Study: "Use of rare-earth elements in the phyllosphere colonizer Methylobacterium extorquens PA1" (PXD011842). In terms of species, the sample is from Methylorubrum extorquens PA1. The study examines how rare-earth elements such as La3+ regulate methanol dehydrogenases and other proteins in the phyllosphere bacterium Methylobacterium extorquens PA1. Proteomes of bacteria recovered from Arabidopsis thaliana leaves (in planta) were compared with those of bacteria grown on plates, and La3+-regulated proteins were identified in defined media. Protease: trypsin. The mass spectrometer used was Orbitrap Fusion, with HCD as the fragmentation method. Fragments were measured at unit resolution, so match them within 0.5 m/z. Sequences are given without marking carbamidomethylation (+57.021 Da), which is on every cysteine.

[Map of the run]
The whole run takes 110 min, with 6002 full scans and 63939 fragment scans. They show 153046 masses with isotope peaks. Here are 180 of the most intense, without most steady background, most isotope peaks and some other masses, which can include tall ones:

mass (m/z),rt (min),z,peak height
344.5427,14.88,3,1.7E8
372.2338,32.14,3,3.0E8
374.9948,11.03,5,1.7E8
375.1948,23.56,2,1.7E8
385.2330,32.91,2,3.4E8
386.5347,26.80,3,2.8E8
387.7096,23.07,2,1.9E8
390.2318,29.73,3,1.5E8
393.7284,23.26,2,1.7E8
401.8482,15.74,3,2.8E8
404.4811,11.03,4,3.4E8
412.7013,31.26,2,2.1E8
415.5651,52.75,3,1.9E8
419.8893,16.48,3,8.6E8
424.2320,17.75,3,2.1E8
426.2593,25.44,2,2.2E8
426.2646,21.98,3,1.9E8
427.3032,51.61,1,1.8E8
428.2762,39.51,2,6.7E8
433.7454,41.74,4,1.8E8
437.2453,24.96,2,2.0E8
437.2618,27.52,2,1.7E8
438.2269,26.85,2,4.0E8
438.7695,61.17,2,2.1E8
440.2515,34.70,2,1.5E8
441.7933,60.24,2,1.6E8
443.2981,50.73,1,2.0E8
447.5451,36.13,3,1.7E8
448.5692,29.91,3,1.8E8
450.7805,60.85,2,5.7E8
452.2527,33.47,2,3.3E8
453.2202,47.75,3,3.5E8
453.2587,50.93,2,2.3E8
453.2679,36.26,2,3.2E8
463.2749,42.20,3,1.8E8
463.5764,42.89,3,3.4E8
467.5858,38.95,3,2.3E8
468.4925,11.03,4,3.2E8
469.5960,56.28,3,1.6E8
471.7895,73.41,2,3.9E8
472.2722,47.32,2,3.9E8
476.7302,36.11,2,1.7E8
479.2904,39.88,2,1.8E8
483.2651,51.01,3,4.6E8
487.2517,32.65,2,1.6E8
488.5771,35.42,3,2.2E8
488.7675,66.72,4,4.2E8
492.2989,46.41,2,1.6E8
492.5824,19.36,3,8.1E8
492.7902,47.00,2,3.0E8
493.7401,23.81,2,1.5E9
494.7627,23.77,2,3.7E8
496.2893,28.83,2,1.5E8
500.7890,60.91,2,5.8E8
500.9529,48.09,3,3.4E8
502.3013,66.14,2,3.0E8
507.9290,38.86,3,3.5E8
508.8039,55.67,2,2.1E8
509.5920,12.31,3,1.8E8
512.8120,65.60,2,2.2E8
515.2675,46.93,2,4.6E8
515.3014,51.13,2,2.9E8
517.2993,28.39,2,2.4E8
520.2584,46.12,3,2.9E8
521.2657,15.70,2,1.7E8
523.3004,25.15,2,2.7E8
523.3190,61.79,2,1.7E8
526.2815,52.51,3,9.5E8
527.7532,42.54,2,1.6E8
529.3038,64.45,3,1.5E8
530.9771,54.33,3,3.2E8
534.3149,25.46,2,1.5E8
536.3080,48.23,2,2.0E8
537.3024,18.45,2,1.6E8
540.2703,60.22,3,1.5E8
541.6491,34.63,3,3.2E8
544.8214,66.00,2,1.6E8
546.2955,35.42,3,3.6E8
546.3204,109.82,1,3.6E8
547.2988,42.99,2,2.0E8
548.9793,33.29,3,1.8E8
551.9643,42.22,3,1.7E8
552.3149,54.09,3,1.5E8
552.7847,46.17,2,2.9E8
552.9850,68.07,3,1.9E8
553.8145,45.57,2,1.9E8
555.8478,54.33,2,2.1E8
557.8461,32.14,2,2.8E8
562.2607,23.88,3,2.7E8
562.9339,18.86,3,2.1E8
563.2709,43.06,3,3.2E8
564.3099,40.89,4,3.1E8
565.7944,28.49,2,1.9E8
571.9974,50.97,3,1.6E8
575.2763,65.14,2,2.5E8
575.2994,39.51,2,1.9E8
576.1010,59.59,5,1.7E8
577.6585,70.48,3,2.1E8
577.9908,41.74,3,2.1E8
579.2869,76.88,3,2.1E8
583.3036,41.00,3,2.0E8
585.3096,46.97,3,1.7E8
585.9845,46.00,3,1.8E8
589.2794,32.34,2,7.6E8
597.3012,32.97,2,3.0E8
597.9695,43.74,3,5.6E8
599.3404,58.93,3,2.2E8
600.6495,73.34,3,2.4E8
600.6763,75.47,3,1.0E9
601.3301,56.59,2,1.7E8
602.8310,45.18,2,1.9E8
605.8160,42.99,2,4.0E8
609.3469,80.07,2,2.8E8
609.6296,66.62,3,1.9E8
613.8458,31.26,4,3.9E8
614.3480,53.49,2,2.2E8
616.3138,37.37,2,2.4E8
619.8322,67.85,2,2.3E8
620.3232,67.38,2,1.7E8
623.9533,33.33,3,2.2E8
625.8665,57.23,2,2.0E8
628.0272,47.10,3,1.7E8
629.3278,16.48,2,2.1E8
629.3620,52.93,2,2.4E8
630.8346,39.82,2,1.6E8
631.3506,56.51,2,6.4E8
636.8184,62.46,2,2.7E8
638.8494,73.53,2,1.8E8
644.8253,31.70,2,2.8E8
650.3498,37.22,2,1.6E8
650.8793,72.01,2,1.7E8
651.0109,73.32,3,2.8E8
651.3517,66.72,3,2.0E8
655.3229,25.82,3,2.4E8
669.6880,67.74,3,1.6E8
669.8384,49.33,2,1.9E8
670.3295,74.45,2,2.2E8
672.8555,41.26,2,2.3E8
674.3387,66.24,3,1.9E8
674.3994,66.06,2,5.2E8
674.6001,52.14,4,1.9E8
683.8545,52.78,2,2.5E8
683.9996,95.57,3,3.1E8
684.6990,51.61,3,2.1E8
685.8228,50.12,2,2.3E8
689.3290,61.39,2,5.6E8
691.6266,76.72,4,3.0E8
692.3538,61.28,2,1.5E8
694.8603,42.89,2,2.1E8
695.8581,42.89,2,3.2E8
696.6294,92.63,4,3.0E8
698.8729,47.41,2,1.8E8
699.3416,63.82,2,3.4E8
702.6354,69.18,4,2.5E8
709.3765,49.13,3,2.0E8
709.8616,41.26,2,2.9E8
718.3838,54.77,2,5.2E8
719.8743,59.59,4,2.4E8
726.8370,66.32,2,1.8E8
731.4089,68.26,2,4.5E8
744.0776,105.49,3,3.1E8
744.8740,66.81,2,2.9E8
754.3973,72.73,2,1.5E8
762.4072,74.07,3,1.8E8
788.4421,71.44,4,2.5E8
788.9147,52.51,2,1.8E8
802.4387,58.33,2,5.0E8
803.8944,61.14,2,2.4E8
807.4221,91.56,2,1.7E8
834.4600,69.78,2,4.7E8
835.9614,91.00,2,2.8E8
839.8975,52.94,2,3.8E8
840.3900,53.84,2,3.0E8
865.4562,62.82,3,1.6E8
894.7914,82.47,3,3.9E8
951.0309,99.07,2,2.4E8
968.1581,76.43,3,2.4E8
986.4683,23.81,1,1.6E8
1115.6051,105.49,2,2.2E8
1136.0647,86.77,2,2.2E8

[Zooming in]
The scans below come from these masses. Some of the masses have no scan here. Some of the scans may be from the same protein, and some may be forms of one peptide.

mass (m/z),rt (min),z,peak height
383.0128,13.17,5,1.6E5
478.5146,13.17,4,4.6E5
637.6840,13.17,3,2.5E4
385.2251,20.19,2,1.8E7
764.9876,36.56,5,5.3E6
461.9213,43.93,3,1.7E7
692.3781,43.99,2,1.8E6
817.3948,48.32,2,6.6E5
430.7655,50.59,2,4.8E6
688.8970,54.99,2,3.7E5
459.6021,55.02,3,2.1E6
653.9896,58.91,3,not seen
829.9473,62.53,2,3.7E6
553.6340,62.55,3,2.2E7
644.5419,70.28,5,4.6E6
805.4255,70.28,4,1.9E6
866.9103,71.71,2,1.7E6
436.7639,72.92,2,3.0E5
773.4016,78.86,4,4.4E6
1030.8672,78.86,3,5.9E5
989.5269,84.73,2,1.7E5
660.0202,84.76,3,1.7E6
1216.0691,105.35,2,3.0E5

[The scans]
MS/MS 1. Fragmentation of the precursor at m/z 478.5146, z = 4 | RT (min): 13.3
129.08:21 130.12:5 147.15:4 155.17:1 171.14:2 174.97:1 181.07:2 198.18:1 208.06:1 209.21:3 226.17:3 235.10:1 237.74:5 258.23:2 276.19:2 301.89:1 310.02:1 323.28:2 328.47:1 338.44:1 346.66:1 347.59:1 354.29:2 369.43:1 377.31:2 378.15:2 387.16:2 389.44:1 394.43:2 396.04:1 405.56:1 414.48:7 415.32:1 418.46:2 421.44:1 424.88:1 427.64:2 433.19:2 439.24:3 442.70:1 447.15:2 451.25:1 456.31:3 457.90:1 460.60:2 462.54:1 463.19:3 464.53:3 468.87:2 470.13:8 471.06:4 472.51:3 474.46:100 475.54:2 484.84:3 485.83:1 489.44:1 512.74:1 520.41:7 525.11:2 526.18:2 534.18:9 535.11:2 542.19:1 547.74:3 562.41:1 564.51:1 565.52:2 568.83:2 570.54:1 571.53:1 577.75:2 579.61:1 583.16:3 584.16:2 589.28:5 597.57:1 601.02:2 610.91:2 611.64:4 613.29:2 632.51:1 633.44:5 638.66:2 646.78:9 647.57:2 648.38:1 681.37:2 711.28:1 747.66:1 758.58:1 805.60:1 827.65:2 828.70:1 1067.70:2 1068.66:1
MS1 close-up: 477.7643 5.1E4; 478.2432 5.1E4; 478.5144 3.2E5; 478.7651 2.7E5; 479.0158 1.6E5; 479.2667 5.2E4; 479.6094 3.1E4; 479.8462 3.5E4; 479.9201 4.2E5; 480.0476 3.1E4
Likeliest peptide: QPDKKPQYVPGAKPTEK (confident)
Peak identities: 129.08 (y(1)-H2O), 147.15 (y(1)), 209.21 (b(2)-NH3), 226.17 (b(2)), 237.74 (y(4) 2+), 377.31 (y(3)), 414.48 (y(8) 2+), 456.31 (y(4)-H2O), 534.18 (b(9)-H2O 2+ or b(9)-NH3 2+), 646.78 (b(12)-H2O 2+ or b(12)-NH3 2+)

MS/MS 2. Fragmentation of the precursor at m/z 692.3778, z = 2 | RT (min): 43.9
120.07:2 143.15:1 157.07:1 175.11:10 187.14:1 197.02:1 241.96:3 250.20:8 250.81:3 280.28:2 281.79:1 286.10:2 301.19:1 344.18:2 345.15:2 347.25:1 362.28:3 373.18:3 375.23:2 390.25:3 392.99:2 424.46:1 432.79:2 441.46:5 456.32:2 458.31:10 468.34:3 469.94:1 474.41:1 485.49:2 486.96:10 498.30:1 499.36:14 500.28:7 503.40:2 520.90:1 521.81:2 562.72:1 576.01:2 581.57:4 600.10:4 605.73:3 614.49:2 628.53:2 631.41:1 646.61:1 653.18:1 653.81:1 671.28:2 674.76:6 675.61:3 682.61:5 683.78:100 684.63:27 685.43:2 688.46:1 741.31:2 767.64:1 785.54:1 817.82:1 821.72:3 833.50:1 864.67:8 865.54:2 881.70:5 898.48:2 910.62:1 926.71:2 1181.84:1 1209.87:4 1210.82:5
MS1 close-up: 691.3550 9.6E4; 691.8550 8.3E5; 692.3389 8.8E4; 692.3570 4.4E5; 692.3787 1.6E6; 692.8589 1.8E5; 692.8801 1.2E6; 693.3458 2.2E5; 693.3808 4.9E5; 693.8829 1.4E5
Likeliest peptide: QGGFIPGIRPGER (confident)
Peak identities: 120.07 (imm. F), 175.11 (y(1)), 286.10 (y(2)-H2O), 362.28 (a(4)), 373.18 (b(4)-NH3), 390.25 (b(4)), 392.99 (y(7) 2+), 458.31 (y(4)), 614.49 (y(5)), 628.53 (y(12) 2+), 683.78 (parent-H2O 2+), 864.67 (y(8)-NH3), 865.54 (y(8)-NH3 iso1), 881.70 (y(8)), 926.71 (b(9)), 1209.87 (b(12))

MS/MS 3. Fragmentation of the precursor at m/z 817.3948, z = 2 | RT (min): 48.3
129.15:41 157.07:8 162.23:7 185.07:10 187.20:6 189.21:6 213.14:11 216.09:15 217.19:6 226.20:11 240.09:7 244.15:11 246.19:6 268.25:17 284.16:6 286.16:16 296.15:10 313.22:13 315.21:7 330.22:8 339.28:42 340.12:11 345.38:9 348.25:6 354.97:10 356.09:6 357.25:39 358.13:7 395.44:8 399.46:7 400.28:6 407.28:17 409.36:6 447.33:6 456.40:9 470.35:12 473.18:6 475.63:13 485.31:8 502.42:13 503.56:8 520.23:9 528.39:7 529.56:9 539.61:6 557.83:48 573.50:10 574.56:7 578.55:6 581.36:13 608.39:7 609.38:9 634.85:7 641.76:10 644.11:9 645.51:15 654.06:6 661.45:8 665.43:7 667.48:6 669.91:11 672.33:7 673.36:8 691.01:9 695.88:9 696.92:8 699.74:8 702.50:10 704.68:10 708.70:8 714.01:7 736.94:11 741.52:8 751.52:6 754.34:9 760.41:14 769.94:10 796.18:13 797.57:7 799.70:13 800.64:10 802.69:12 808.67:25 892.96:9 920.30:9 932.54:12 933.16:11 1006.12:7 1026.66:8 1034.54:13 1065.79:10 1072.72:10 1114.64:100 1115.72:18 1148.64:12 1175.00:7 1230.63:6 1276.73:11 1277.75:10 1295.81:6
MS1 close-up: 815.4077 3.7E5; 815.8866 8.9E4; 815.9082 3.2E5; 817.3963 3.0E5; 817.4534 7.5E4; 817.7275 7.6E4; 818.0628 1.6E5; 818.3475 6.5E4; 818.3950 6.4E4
Likeliest peptide: AITAYPDAADAAAGEAR (confident)
Peak identities: 157.07 (a(2) or y(1)-H2O), 185.07 (b(2)), 246.19 (y(2)), 268.25 (b(3)-H2O), 286.16 (b(3)), 339.28 (b(4)-H2O), 357.25 (b(4)), 485.31 (y(5)-H2O), 502.42 (b(5)-H2O), 520.23 (b(5)), 557.83 (y(12) 2+), 645.51 (y(7)), 760.41 (y(8)), 808.67 (parent-H2O 2+), 1114.64 (y(12)), 1115.72 (y(12) iso1)

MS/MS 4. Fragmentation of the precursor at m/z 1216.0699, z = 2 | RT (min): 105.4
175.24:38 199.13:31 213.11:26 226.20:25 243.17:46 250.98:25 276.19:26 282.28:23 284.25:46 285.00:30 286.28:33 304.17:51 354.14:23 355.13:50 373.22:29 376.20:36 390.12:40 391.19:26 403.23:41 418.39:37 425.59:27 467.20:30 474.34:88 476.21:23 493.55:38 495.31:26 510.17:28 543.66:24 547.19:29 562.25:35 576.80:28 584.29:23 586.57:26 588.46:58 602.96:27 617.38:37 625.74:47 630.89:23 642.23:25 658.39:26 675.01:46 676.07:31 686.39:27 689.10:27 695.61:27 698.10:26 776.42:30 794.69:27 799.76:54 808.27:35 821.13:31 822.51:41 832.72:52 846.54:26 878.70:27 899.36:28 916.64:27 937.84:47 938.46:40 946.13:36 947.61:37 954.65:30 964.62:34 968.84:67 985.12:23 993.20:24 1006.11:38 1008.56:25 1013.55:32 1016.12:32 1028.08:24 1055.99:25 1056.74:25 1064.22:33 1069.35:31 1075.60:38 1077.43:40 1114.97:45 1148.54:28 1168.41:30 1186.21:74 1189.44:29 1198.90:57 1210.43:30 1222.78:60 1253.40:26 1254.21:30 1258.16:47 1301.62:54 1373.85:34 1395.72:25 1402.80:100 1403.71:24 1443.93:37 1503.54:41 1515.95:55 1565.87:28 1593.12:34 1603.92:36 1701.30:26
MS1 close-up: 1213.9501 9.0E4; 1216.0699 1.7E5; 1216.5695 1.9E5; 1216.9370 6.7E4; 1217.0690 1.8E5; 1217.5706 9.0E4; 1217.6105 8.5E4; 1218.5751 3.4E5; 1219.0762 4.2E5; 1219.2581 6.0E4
Likeliest peptide: NFQNQAGGVLGMFNMFSGGAVER (confident)
Peak identities: 175.24 (y(1)), 304.17 (y(2)), 373.22 (b(3)-NH3), 390.12 (b(3)), 403.23 (y(3)), 474.34 (y(4)), 476.21 (a(4)), 588.46 (y(6)), 658.39 (y(7)-NH3), 686.39 (b(6)-NH3), 808.27 (y(15) 2+), 822.51 (y(8)), 899.36 (b(9)-NH3), 916.64 (b(9)), 964.62 (y(19) 2+), 1402.80 (y(13)), 1403.71 (y(13) iso1), 1515.95 (y(14))

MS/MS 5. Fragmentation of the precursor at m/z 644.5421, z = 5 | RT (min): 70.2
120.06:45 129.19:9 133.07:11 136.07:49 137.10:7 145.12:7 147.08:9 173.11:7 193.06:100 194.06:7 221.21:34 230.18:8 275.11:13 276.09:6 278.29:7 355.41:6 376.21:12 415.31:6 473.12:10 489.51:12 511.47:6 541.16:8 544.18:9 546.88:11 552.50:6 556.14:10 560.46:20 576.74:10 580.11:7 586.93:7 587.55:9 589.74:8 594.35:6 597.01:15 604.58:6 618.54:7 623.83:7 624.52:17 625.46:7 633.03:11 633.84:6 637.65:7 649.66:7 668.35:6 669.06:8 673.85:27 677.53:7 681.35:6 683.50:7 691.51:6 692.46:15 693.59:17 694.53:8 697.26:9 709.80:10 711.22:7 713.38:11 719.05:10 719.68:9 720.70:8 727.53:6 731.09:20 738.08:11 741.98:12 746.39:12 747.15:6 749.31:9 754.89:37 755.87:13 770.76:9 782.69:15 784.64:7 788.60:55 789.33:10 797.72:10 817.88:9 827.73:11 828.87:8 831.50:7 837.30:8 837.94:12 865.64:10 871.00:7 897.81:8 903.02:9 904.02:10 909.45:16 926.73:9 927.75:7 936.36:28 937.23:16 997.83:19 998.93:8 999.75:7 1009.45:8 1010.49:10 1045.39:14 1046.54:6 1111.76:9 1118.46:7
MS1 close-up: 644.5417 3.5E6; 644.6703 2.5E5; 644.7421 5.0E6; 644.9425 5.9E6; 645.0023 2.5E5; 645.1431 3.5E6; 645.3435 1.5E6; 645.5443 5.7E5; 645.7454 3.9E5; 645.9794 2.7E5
Likeliest peptide: GYGGCNTFTATAFPLREQHLAVGPLALTKK (confident)
Peak identities: 120.06 (imm. F), 129.19 (y(1)-H2O), 136.07 (imm. Y), 147.08 (y(1)), 193.06 (a(2)), 221.21 (b(2)), 278.29 (b(3)), 376.21 (y(3)), 489.51 (y(4)), 556.14 (y(11) 2+), 560.46 (y(5)), 624.52 (y(12) 2+ or y(17) 3+), 673.85 (y(18) 3+ or y(6)), 731.09 (y(20) 3+), 754.89 (y(21) 3+), 770.76 (y(7)), 788.60 (y(22) 3+), 827.73 (y(8)), 926.73 (y(9)), 936.36 (y(17) 2+), 997.83 (y(10)), 998.93 (y(10) iso1), 1045.39 (y(19) 2+), 1111.76 (b(20) 2+)

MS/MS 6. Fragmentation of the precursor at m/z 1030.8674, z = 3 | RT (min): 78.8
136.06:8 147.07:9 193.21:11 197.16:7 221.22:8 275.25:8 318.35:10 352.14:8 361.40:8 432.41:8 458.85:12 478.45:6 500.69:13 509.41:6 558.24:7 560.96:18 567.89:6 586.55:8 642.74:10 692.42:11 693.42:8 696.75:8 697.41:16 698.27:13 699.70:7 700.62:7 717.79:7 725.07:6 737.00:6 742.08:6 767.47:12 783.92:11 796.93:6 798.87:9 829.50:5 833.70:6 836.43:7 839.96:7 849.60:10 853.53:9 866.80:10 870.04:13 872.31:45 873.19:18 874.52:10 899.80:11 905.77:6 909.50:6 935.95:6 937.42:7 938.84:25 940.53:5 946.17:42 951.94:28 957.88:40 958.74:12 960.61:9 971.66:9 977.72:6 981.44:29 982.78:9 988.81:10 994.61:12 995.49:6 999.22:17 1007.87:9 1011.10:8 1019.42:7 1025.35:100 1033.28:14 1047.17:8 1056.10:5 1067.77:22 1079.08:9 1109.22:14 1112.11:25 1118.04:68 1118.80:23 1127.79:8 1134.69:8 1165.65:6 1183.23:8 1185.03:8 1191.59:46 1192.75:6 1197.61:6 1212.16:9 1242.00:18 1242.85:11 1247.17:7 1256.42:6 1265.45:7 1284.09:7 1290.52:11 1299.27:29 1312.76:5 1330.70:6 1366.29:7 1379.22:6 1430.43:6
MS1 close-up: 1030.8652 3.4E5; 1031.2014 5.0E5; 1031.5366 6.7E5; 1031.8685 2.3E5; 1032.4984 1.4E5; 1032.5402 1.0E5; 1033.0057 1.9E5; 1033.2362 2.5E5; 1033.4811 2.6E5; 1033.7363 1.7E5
Compared with scan 5, this peptide measures about 128.09 Da lighter. The peaks in common include that scan's b(2) and y(1). Moved by the same mass, divided by the ion's charge: that scan's y(4) to 361.40 (y(3) here), y(5) to 432.41 (y(4) here), y(17) 2+ to 872.31 (y(16) 2+ here), y(19) 2+ to 981.44 (y(18) 2+ here).
Likeliest peptide: GYGGCNTFTATAFPLREQHLAVGPLALTK (confident)
Peak identities: 136.06 (imm. Y), 147.07 (y(1)), 193.21 (a(2)), 221.22 (b(2)), 361.40 (y(3)), 432.41 (y(4)), 872.31 (y(16) 2+), 938.84 (y(26) 3+), 957.88 (y(27) 3+), 981.44 (y(18) 2+), 982.78 (y(10)), 1118.04 (y(21) 2+), 1191.59 (y(22) 2+), 1242.00 (y(23) 2+)

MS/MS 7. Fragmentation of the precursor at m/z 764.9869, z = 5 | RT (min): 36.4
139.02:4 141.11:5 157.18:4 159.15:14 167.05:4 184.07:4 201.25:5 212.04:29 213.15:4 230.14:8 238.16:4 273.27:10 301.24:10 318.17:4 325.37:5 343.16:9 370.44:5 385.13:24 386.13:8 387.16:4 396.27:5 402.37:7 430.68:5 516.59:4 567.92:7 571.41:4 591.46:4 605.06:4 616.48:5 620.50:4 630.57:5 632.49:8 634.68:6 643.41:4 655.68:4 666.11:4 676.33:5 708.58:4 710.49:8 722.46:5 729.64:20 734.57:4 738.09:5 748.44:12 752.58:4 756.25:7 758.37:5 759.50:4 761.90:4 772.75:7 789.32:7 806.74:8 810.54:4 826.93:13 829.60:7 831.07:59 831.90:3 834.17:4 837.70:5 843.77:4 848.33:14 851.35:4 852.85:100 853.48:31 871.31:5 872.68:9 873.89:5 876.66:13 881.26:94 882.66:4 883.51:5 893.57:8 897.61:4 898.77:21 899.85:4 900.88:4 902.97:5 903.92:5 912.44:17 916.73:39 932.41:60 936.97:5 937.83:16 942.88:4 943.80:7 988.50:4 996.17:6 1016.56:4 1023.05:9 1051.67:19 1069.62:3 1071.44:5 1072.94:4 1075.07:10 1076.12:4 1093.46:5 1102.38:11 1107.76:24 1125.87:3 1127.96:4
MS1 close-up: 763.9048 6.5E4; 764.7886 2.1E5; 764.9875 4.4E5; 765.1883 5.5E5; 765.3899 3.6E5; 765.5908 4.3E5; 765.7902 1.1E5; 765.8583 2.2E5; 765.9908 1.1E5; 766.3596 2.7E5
Likeliest peptide: unidentified

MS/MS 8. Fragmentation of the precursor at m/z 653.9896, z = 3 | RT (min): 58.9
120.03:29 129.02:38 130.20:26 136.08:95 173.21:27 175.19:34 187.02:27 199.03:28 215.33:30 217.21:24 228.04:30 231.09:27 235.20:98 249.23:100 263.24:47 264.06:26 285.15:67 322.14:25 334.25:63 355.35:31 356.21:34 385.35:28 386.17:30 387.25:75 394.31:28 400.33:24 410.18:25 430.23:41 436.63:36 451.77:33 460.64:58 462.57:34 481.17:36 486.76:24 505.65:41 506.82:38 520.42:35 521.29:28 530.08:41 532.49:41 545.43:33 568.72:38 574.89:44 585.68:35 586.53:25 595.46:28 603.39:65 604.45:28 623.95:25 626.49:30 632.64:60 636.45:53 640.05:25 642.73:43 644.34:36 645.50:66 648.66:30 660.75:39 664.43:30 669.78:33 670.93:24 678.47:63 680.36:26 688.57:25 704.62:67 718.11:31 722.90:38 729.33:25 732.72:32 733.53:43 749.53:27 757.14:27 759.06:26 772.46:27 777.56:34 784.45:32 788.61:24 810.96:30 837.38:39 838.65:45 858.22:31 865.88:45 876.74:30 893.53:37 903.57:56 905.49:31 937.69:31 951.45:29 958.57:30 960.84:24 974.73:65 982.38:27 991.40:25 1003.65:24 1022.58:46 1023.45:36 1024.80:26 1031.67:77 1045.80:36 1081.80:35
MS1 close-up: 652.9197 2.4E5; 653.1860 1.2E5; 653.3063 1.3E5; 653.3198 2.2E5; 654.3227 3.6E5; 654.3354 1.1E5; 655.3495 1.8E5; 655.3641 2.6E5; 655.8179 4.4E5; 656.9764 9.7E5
Likeliest peptide: ARGYGGCNTFTATAFPLR (leaning)
Peak identities: 120.03 (imm. F), 136.08 (imm. Y), 175.19 (y(1)), 285.15 (b(3)), 385.35 (y(3)), 532.49 (y(4)), 603.39 (y(5)), 604.45 (y(5) iso1), 704.62 (y(6)), 757.14 (y(14) 2+), 788.61 (b(15) 2+), 837.38 (b(16) 2+), 838.65 (y(15) 2+), 876.74 (y(8)), 893.53 (b(17) 2+)

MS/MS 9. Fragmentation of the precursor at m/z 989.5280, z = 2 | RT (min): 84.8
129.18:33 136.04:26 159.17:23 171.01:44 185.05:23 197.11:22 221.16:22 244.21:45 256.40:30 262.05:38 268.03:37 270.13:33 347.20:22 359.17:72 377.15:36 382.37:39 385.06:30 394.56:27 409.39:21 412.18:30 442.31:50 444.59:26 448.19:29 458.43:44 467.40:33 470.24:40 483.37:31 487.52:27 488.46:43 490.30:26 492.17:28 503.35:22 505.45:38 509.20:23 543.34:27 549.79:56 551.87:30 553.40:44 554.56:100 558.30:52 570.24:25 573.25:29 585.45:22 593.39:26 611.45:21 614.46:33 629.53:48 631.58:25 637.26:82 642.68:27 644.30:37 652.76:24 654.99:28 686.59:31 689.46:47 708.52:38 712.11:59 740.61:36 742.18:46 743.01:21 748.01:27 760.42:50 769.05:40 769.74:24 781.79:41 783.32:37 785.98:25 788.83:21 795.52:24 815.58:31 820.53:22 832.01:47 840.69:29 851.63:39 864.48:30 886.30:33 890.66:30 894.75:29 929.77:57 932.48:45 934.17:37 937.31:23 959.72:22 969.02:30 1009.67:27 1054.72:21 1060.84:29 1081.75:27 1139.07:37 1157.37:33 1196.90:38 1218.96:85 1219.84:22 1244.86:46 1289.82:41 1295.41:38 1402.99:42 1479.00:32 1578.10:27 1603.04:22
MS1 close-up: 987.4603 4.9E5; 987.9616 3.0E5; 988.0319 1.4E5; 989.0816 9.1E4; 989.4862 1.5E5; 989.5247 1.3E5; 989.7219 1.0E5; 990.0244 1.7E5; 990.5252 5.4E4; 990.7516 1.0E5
Likeliest peptide: TCDKALAATEQAFLVALR (confident)
Peak identities: 244.21 (b(2)-H2O), 262.05 (b(2)), 359.17 (y(3) or b(3)-H2O), 377.15 (b(3)), 458.43 (y(4)), 505.45 (b(4)), 553.40 (y(5)-H2O), 558.30 (b(5)-H2O), 689.46 (b(6)), 760.42 (b(7)), 932.48 (b(9)), 1218.96 (y(11)), 1219.84 (y(11) iso1), 1289.82 (y(12)), 1402.99 (y(13))

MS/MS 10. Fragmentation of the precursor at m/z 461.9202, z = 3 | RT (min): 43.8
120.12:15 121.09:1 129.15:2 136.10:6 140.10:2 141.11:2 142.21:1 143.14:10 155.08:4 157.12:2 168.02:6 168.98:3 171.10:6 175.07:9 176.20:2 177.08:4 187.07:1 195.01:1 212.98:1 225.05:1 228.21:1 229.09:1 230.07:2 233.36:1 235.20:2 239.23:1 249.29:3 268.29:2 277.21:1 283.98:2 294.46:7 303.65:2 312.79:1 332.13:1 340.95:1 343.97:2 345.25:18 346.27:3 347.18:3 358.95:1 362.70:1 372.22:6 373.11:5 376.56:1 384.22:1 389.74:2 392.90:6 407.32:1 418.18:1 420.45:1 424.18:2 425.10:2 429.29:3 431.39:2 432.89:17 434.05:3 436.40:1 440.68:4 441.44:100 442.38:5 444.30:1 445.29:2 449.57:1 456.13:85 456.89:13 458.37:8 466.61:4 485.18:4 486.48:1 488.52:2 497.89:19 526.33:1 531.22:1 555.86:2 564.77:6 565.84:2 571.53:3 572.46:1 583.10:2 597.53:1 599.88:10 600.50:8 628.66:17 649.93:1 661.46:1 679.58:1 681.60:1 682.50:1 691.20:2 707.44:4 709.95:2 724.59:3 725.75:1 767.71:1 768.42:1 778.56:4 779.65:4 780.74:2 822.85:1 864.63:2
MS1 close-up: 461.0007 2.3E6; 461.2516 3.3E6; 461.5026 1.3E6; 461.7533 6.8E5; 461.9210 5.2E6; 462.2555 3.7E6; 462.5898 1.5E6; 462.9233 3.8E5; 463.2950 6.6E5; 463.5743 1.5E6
The same neutral mass as scan 2, at another charge and at about the same time. The peaks in common include that scan's y(1), y(4), y(7) 2+ and y(12) 2+.
Likeliest peptide: QGGFIPGIRPGER (confident)
Peak identities: 120.12 (imm. F), 157.12 (y(1)-H2O), 168.02 (b(2)-H2O), 175.07 (y(1)), 372.22 (b(4)-H2O), 392.90 (y(7) 2+), 441.44 (y(8) 2+), 456.13 (parent-H2O 3+), 458.37 (y(4)), 497.89 (y(9) 2+), 571.53 (y(10) 2+), 599.88 (y(11) 2+), 628.66 (y(12) 2+)

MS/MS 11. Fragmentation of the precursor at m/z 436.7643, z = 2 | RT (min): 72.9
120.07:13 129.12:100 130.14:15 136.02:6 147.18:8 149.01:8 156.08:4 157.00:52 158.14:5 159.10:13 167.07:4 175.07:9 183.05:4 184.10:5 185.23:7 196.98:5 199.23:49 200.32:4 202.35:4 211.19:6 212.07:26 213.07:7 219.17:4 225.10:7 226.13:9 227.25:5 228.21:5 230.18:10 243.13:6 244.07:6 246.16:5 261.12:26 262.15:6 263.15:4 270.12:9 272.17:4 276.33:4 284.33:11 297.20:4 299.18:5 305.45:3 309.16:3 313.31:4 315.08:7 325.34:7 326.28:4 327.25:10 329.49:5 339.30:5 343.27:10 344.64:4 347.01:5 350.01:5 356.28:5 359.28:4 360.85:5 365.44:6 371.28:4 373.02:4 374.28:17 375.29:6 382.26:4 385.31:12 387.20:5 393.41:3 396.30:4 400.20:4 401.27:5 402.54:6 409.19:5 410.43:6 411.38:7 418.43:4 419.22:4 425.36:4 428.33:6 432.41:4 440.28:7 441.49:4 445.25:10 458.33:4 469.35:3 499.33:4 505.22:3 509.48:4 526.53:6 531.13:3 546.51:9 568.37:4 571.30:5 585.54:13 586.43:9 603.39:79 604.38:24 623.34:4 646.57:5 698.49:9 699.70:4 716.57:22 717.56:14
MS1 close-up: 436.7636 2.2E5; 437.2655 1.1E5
Likeliest peptide: unidentified

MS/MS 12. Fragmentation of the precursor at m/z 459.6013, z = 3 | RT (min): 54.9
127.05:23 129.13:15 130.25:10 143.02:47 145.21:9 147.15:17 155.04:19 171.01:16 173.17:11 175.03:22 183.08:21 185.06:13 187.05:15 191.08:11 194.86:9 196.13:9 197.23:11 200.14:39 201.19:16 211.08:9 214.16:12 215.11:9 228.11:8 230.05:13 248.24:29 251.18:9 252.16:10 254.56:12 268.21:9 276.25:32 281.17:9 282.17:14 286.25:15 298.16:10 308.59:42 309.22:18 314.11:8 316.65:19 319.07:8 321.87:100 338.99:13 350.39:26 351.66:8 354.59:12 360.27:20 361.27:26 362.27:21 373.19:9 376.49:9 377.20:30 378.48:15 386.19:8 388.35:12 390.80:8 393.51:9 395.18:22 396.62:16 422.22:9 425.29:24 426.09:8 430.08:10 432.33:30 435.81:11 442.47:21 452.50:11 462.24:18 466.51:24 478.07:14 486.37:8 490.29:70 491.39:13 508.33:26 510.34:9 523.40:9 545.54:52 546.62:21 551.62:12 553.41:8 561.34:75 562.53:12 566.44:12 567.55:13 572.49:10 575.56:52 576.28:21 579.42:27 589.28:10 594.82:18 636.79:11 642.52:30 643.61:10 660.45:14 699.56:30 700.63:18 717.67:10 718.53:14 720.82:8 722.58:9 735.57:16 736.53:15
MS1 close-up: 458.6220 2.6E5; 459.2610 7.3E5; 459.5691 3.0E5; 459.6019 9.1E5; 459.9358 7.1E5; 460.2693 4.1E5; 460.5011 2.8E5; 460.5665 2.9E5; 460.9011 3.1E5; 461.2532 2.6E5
Relative to scan 6, this peptide measures about 1713.80 Da lighter. Shared peaks include scan 6's y(1), y(3) and y(4).
Likeliest peptide: EQHLAVGPLALTK (confident)
Peak identities: 147.15 (y(1)), 248.24 (y(2)), 321.87 (y(6) 2+), 350.39 (y(7) 2+), 361.27 (y(3)), 377.20 (b(3)-H2O), 395.18 (b(3)), 432.33 (y(4)), 490.29 (b(4)-H2O), 491.39 (b(4)-H2O iso1), 508.33 (b(4)), 545.54 (y(5)), 546.62 (y(5) iso1), 561.34 (b(5)-H2O), 562.53 (b(5)-H2O iso1), 579.42 (b(5)), 642.52 (y(6)), 643.61 (y(6) iso1), 699.56 (y(7))

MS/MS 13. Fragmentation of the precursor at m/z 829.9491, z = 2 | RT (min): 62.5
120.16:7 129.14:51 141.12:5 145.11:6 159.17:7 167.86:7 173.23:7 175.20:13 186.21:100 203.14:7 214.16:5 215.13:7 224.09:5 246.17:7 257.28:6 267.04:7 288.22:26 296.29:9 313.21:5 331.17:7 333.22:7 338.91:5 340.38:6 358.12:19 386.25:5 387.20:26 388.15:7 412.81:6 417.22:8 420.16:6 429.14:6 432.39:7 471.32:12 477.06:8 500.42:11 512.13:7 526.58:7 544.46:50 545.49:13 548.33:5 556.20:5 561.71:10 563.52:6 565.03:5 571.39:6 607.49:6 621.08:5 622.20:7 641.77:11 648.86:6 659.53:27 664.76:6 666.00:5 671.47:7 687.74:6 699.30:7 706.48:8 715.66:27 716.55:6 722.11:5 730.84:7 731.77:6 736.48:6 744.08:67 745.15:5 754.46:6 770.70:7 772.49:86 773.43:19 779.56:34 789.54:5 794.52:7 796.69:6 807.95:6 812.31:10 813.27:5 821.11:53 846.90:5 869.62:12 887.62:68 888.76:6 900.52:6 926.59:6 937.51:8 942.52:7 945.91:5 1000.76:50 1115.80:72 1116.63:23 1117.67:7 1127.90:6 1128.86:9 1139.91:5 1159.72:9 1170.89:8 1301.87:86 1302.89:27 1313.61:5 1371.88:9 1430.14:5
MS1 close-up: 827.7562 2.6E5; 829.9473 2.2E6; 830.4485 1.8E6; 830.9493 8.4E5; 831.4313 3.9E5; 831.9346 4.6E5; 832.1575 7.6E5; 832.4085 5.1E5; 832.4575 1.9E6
Likeliest peptide: TAGKWDLDGSQLVIR (confident)
Peak identities: 145.11 (a(2)), 159.17 (imm. W), 173.23 (b(2)), 175.20 (y(1)), 288.22 (y(2)), 340.38 (b(4)-H2O), 358.12 (b(4)), 387.20 (y(3) or y(7) 2+), 500.42 (y(4)), 544.46 (b(5)), 545.49 (b(5) iso1), 659.53 (b(6)), 706.48 (y(12)-H2O 2+), 715.66 (y(6)), 716.55 (y(6) iso1), 744.08 (y(13) 2+), 772.49 (y(7) or b(7)), 779.56 (y(14) 2+), 821.11 (parent-H2O 2+), 869.62 (b(8)-H2O or y(8)-H2O), 887.62 (y(8)), 888.76 (y(8) iso1), 926.59 (b(9)-H2O), 1000.76 (y(9)), 1115.80 (y(10)), 1116.63 (y(10) iso1), 1159.72 (b(11)), 1301.87 (y(11)), 1302.89 (y(11) iso1), 1371.88 (b(13))

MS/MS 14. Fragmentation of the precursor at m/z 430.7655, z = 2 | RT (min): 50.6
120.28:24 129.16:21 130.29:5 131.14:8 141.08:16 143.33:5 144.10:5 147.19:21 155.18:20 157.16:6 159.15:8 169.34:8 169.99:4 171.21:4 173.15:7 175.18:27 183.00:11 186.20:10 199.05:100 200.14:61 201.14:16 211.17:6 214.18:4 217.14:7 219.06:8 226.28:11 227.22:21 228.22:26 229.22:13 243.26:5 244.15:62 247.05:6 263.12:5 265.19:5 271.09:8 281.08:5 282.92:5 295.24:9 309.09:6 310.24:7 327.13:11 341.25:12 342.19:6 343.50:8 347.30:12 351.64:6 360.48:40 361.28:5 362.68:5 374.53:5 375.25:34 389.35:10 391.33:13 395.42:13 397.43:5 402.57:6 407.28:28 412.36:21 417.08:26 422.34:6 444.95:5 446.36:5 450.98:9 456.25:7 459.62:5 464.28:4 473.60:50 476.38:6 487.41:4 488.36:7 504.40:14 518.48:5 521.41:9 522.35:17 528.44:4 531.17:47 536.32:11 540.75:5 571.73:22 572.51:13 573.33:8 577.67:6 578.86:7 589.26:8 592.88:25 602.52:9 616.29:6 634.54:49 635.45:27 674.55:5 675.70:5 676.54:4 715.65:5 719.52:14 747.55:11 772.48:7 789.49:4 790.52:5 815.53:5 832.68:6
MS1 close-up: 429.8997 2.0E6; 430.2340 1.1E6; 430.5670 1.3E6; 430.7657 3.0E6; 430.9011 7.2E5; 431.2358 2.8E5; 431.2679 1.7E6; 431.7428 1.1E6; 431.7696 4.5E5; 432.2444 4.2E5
Likeliest peptide: LLINYPK (confident)
Peak identities: 129.16 (y(1)-H2O), 147.19 (y(1)), 226.28 (y(2)-H2O), 227.22 (b(2)), 244.15 (y(2)), 389.35 (y(3)-H2O), 407.28 (y(3)), 521.41 (y(4)), 634.54 (y(5)), 635.45 (y(5) iso1), 747.55 (y(6))

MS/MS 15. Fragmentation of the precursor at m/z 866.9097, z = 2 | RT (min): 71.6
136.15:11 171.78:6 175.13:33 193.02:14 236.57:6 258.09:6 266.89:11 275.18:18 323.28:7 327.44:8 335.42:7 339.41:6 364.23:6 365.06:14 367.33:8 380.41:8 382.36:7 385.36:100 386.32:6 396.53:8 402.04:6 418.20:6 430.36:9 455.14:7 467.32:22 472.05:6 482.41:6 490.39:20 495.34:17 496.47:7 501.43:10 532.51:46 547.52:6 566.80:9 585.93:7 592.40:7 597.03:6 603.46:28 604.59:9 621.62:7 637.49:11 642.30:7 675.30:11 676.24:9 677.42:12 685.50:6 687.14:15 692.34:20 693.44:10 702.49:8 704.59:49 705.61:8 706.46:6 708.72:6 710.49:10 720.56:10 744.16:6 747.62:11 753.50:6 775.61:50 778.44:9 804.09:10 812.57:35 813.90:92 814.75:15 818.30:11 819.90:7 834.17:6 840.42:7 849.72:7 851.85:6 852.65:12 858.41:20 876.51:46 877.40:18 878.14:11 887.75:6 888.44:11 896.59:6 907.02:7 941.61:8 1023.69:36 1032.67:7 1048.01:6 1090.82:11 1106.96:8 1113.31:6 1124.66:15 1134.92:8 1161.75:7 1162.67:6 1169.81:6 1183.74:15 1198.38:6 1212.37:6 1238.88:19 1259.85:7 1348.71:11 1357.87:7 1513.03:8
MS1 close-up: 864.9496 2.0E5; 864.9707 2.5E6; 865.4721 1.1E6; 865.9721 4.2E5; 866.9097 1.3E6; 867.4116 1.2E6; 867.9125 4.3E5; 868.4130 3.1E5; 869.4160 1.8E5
Likeliest peptide: GYGGCNTFTATAFPLR (confident)
Peak identities: 136.15 (imm. Y), 175.13 (y(1)), 193.02 (a(2)), 335.42 (b(4)), 367.33 (y(3)-H2O), 385.36 (y(3)), 386.32 (y(3) iso1), 467.32 (a(5)), 495.34 (b(5)), 496.47 (b(5) iso1), 532.51 (y(4)), 592.40 (b(6)-NH3), 603.46 (y(5)), 604.59 (y(5) iso1), 692.34 (b(7)-H2O), 704.59 (y(6)), 705.61 (y(6) iso1), 710.49 (b(7)), 775.61 (y(7)), 840.42 (b(8)-NH3), 876.51 (y(8)), 877.40 (y(8) iso1), 941.61 (b(9)-NH3), 1023.69 (y(9)), 1124.66 (y(10)), 1183.74 (b(12)-H2O), 1238.88 (y(11)), 1348.71 (b(13)), 1513.03 (y(14))

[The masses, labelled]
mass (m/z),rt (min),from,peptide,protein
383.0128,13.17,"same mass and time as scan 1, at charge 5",QPDKKPQYVPGAKPTEK,META domain-containing protein (A0AAX3WK04)
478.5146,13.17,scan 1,QPDKKPQYVPGAKPTEK,META domain-containing protein (A0AAX3WK04)
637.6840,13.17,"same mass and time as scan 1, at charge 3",QPDKKPQYVPGAKPTEK,META domain-containing protein (A0AAX3WK04)
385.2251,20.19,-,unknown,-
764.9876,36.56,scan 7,unknown,-
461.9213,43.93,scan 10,QGGFIPGIRPGER,secY
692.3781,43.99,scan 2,QGGFIPGIRPGER,secY
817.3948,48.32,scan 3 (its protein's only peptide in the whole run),AITAYPDAADAAAGEAR,Ferredoxin (A0AAX3WEL8) (rests on one peptide)
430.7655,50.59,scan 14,LLINYPK,secY
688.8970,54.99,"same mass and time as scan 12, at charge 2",EQHLAVGPLALTK,META domain-containing protein (A0AAX3WK04)
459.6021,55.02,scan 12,EQHLAVGPLALTK,META domain-containing protein (A0AAX3WK04)
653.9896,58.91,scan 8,ARGYGGCNTFTATAFPLR (uncertain),"META domain-containing protein (A0AAX3WK04), if the peptide is right"
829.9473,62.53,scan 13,TAGKWDLDGSQLVIR,META domain-containing protein (A0AAX3WK04)
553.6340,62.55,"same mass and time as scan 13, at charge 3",TAGKWDLDGSQLVIR,META domain-containing protein (A0AAX3WK04)
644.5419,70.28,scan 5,GYGGCNTFTATAFPLREQHLAVGPLALTKK,META domain-containing protein (A0AAX3WK04)
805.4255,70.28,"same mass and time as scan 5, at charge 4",GYGGCNTFTATAFPLREQHLAVGPLALTKK,META domain-containing protein (A0AAX3WK04)
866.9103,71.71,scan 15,GYGGCNTFTATAFPLR,META domain-containing protein (A0AAX3WK04)
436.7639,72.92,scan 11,unknown,-
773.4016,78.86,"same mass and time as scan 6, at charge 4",GYGGCNTFTATAFPLREQHLAVGPLALTK,META domain-containing protein (A0AAX3WK04)
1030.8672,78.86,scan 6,GYGGCNTFTATAFPLREQHLAVGPLALTK,META domain-containing protein (A0AAX3WK04)
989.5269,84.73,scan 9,TCDKALAATEQAFLVALR,META domain-containing protein (A0AAX3WK04)
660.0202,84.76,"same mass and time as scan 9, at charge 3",TCDKALAATEQAFLVALR,META domain-containing protein (A0AAX3WK04)
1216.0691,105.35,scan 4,NFQNQAGGVLGMFNMFSGGAVER,secY

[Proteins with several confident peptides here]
- Scans 1, 5, 6, 9, 12, 13 and 15: 7 peptides of META domain-containing protein (KEC54_04890, A0AAX3WK04, Methylorubrum extorquens). These scans cover residues 41-57 and 93-155 of its 167 residues. Scan 8 may belong here too.
- Scans 2, 4, 10 and 14: 3 peptides of Protein translocase subunit SecY (secY, A0A1S1P9L0, Methylorubrum extorquens). These scans cover residues 56-78, 244-250 and 349-361 of its 447 residues.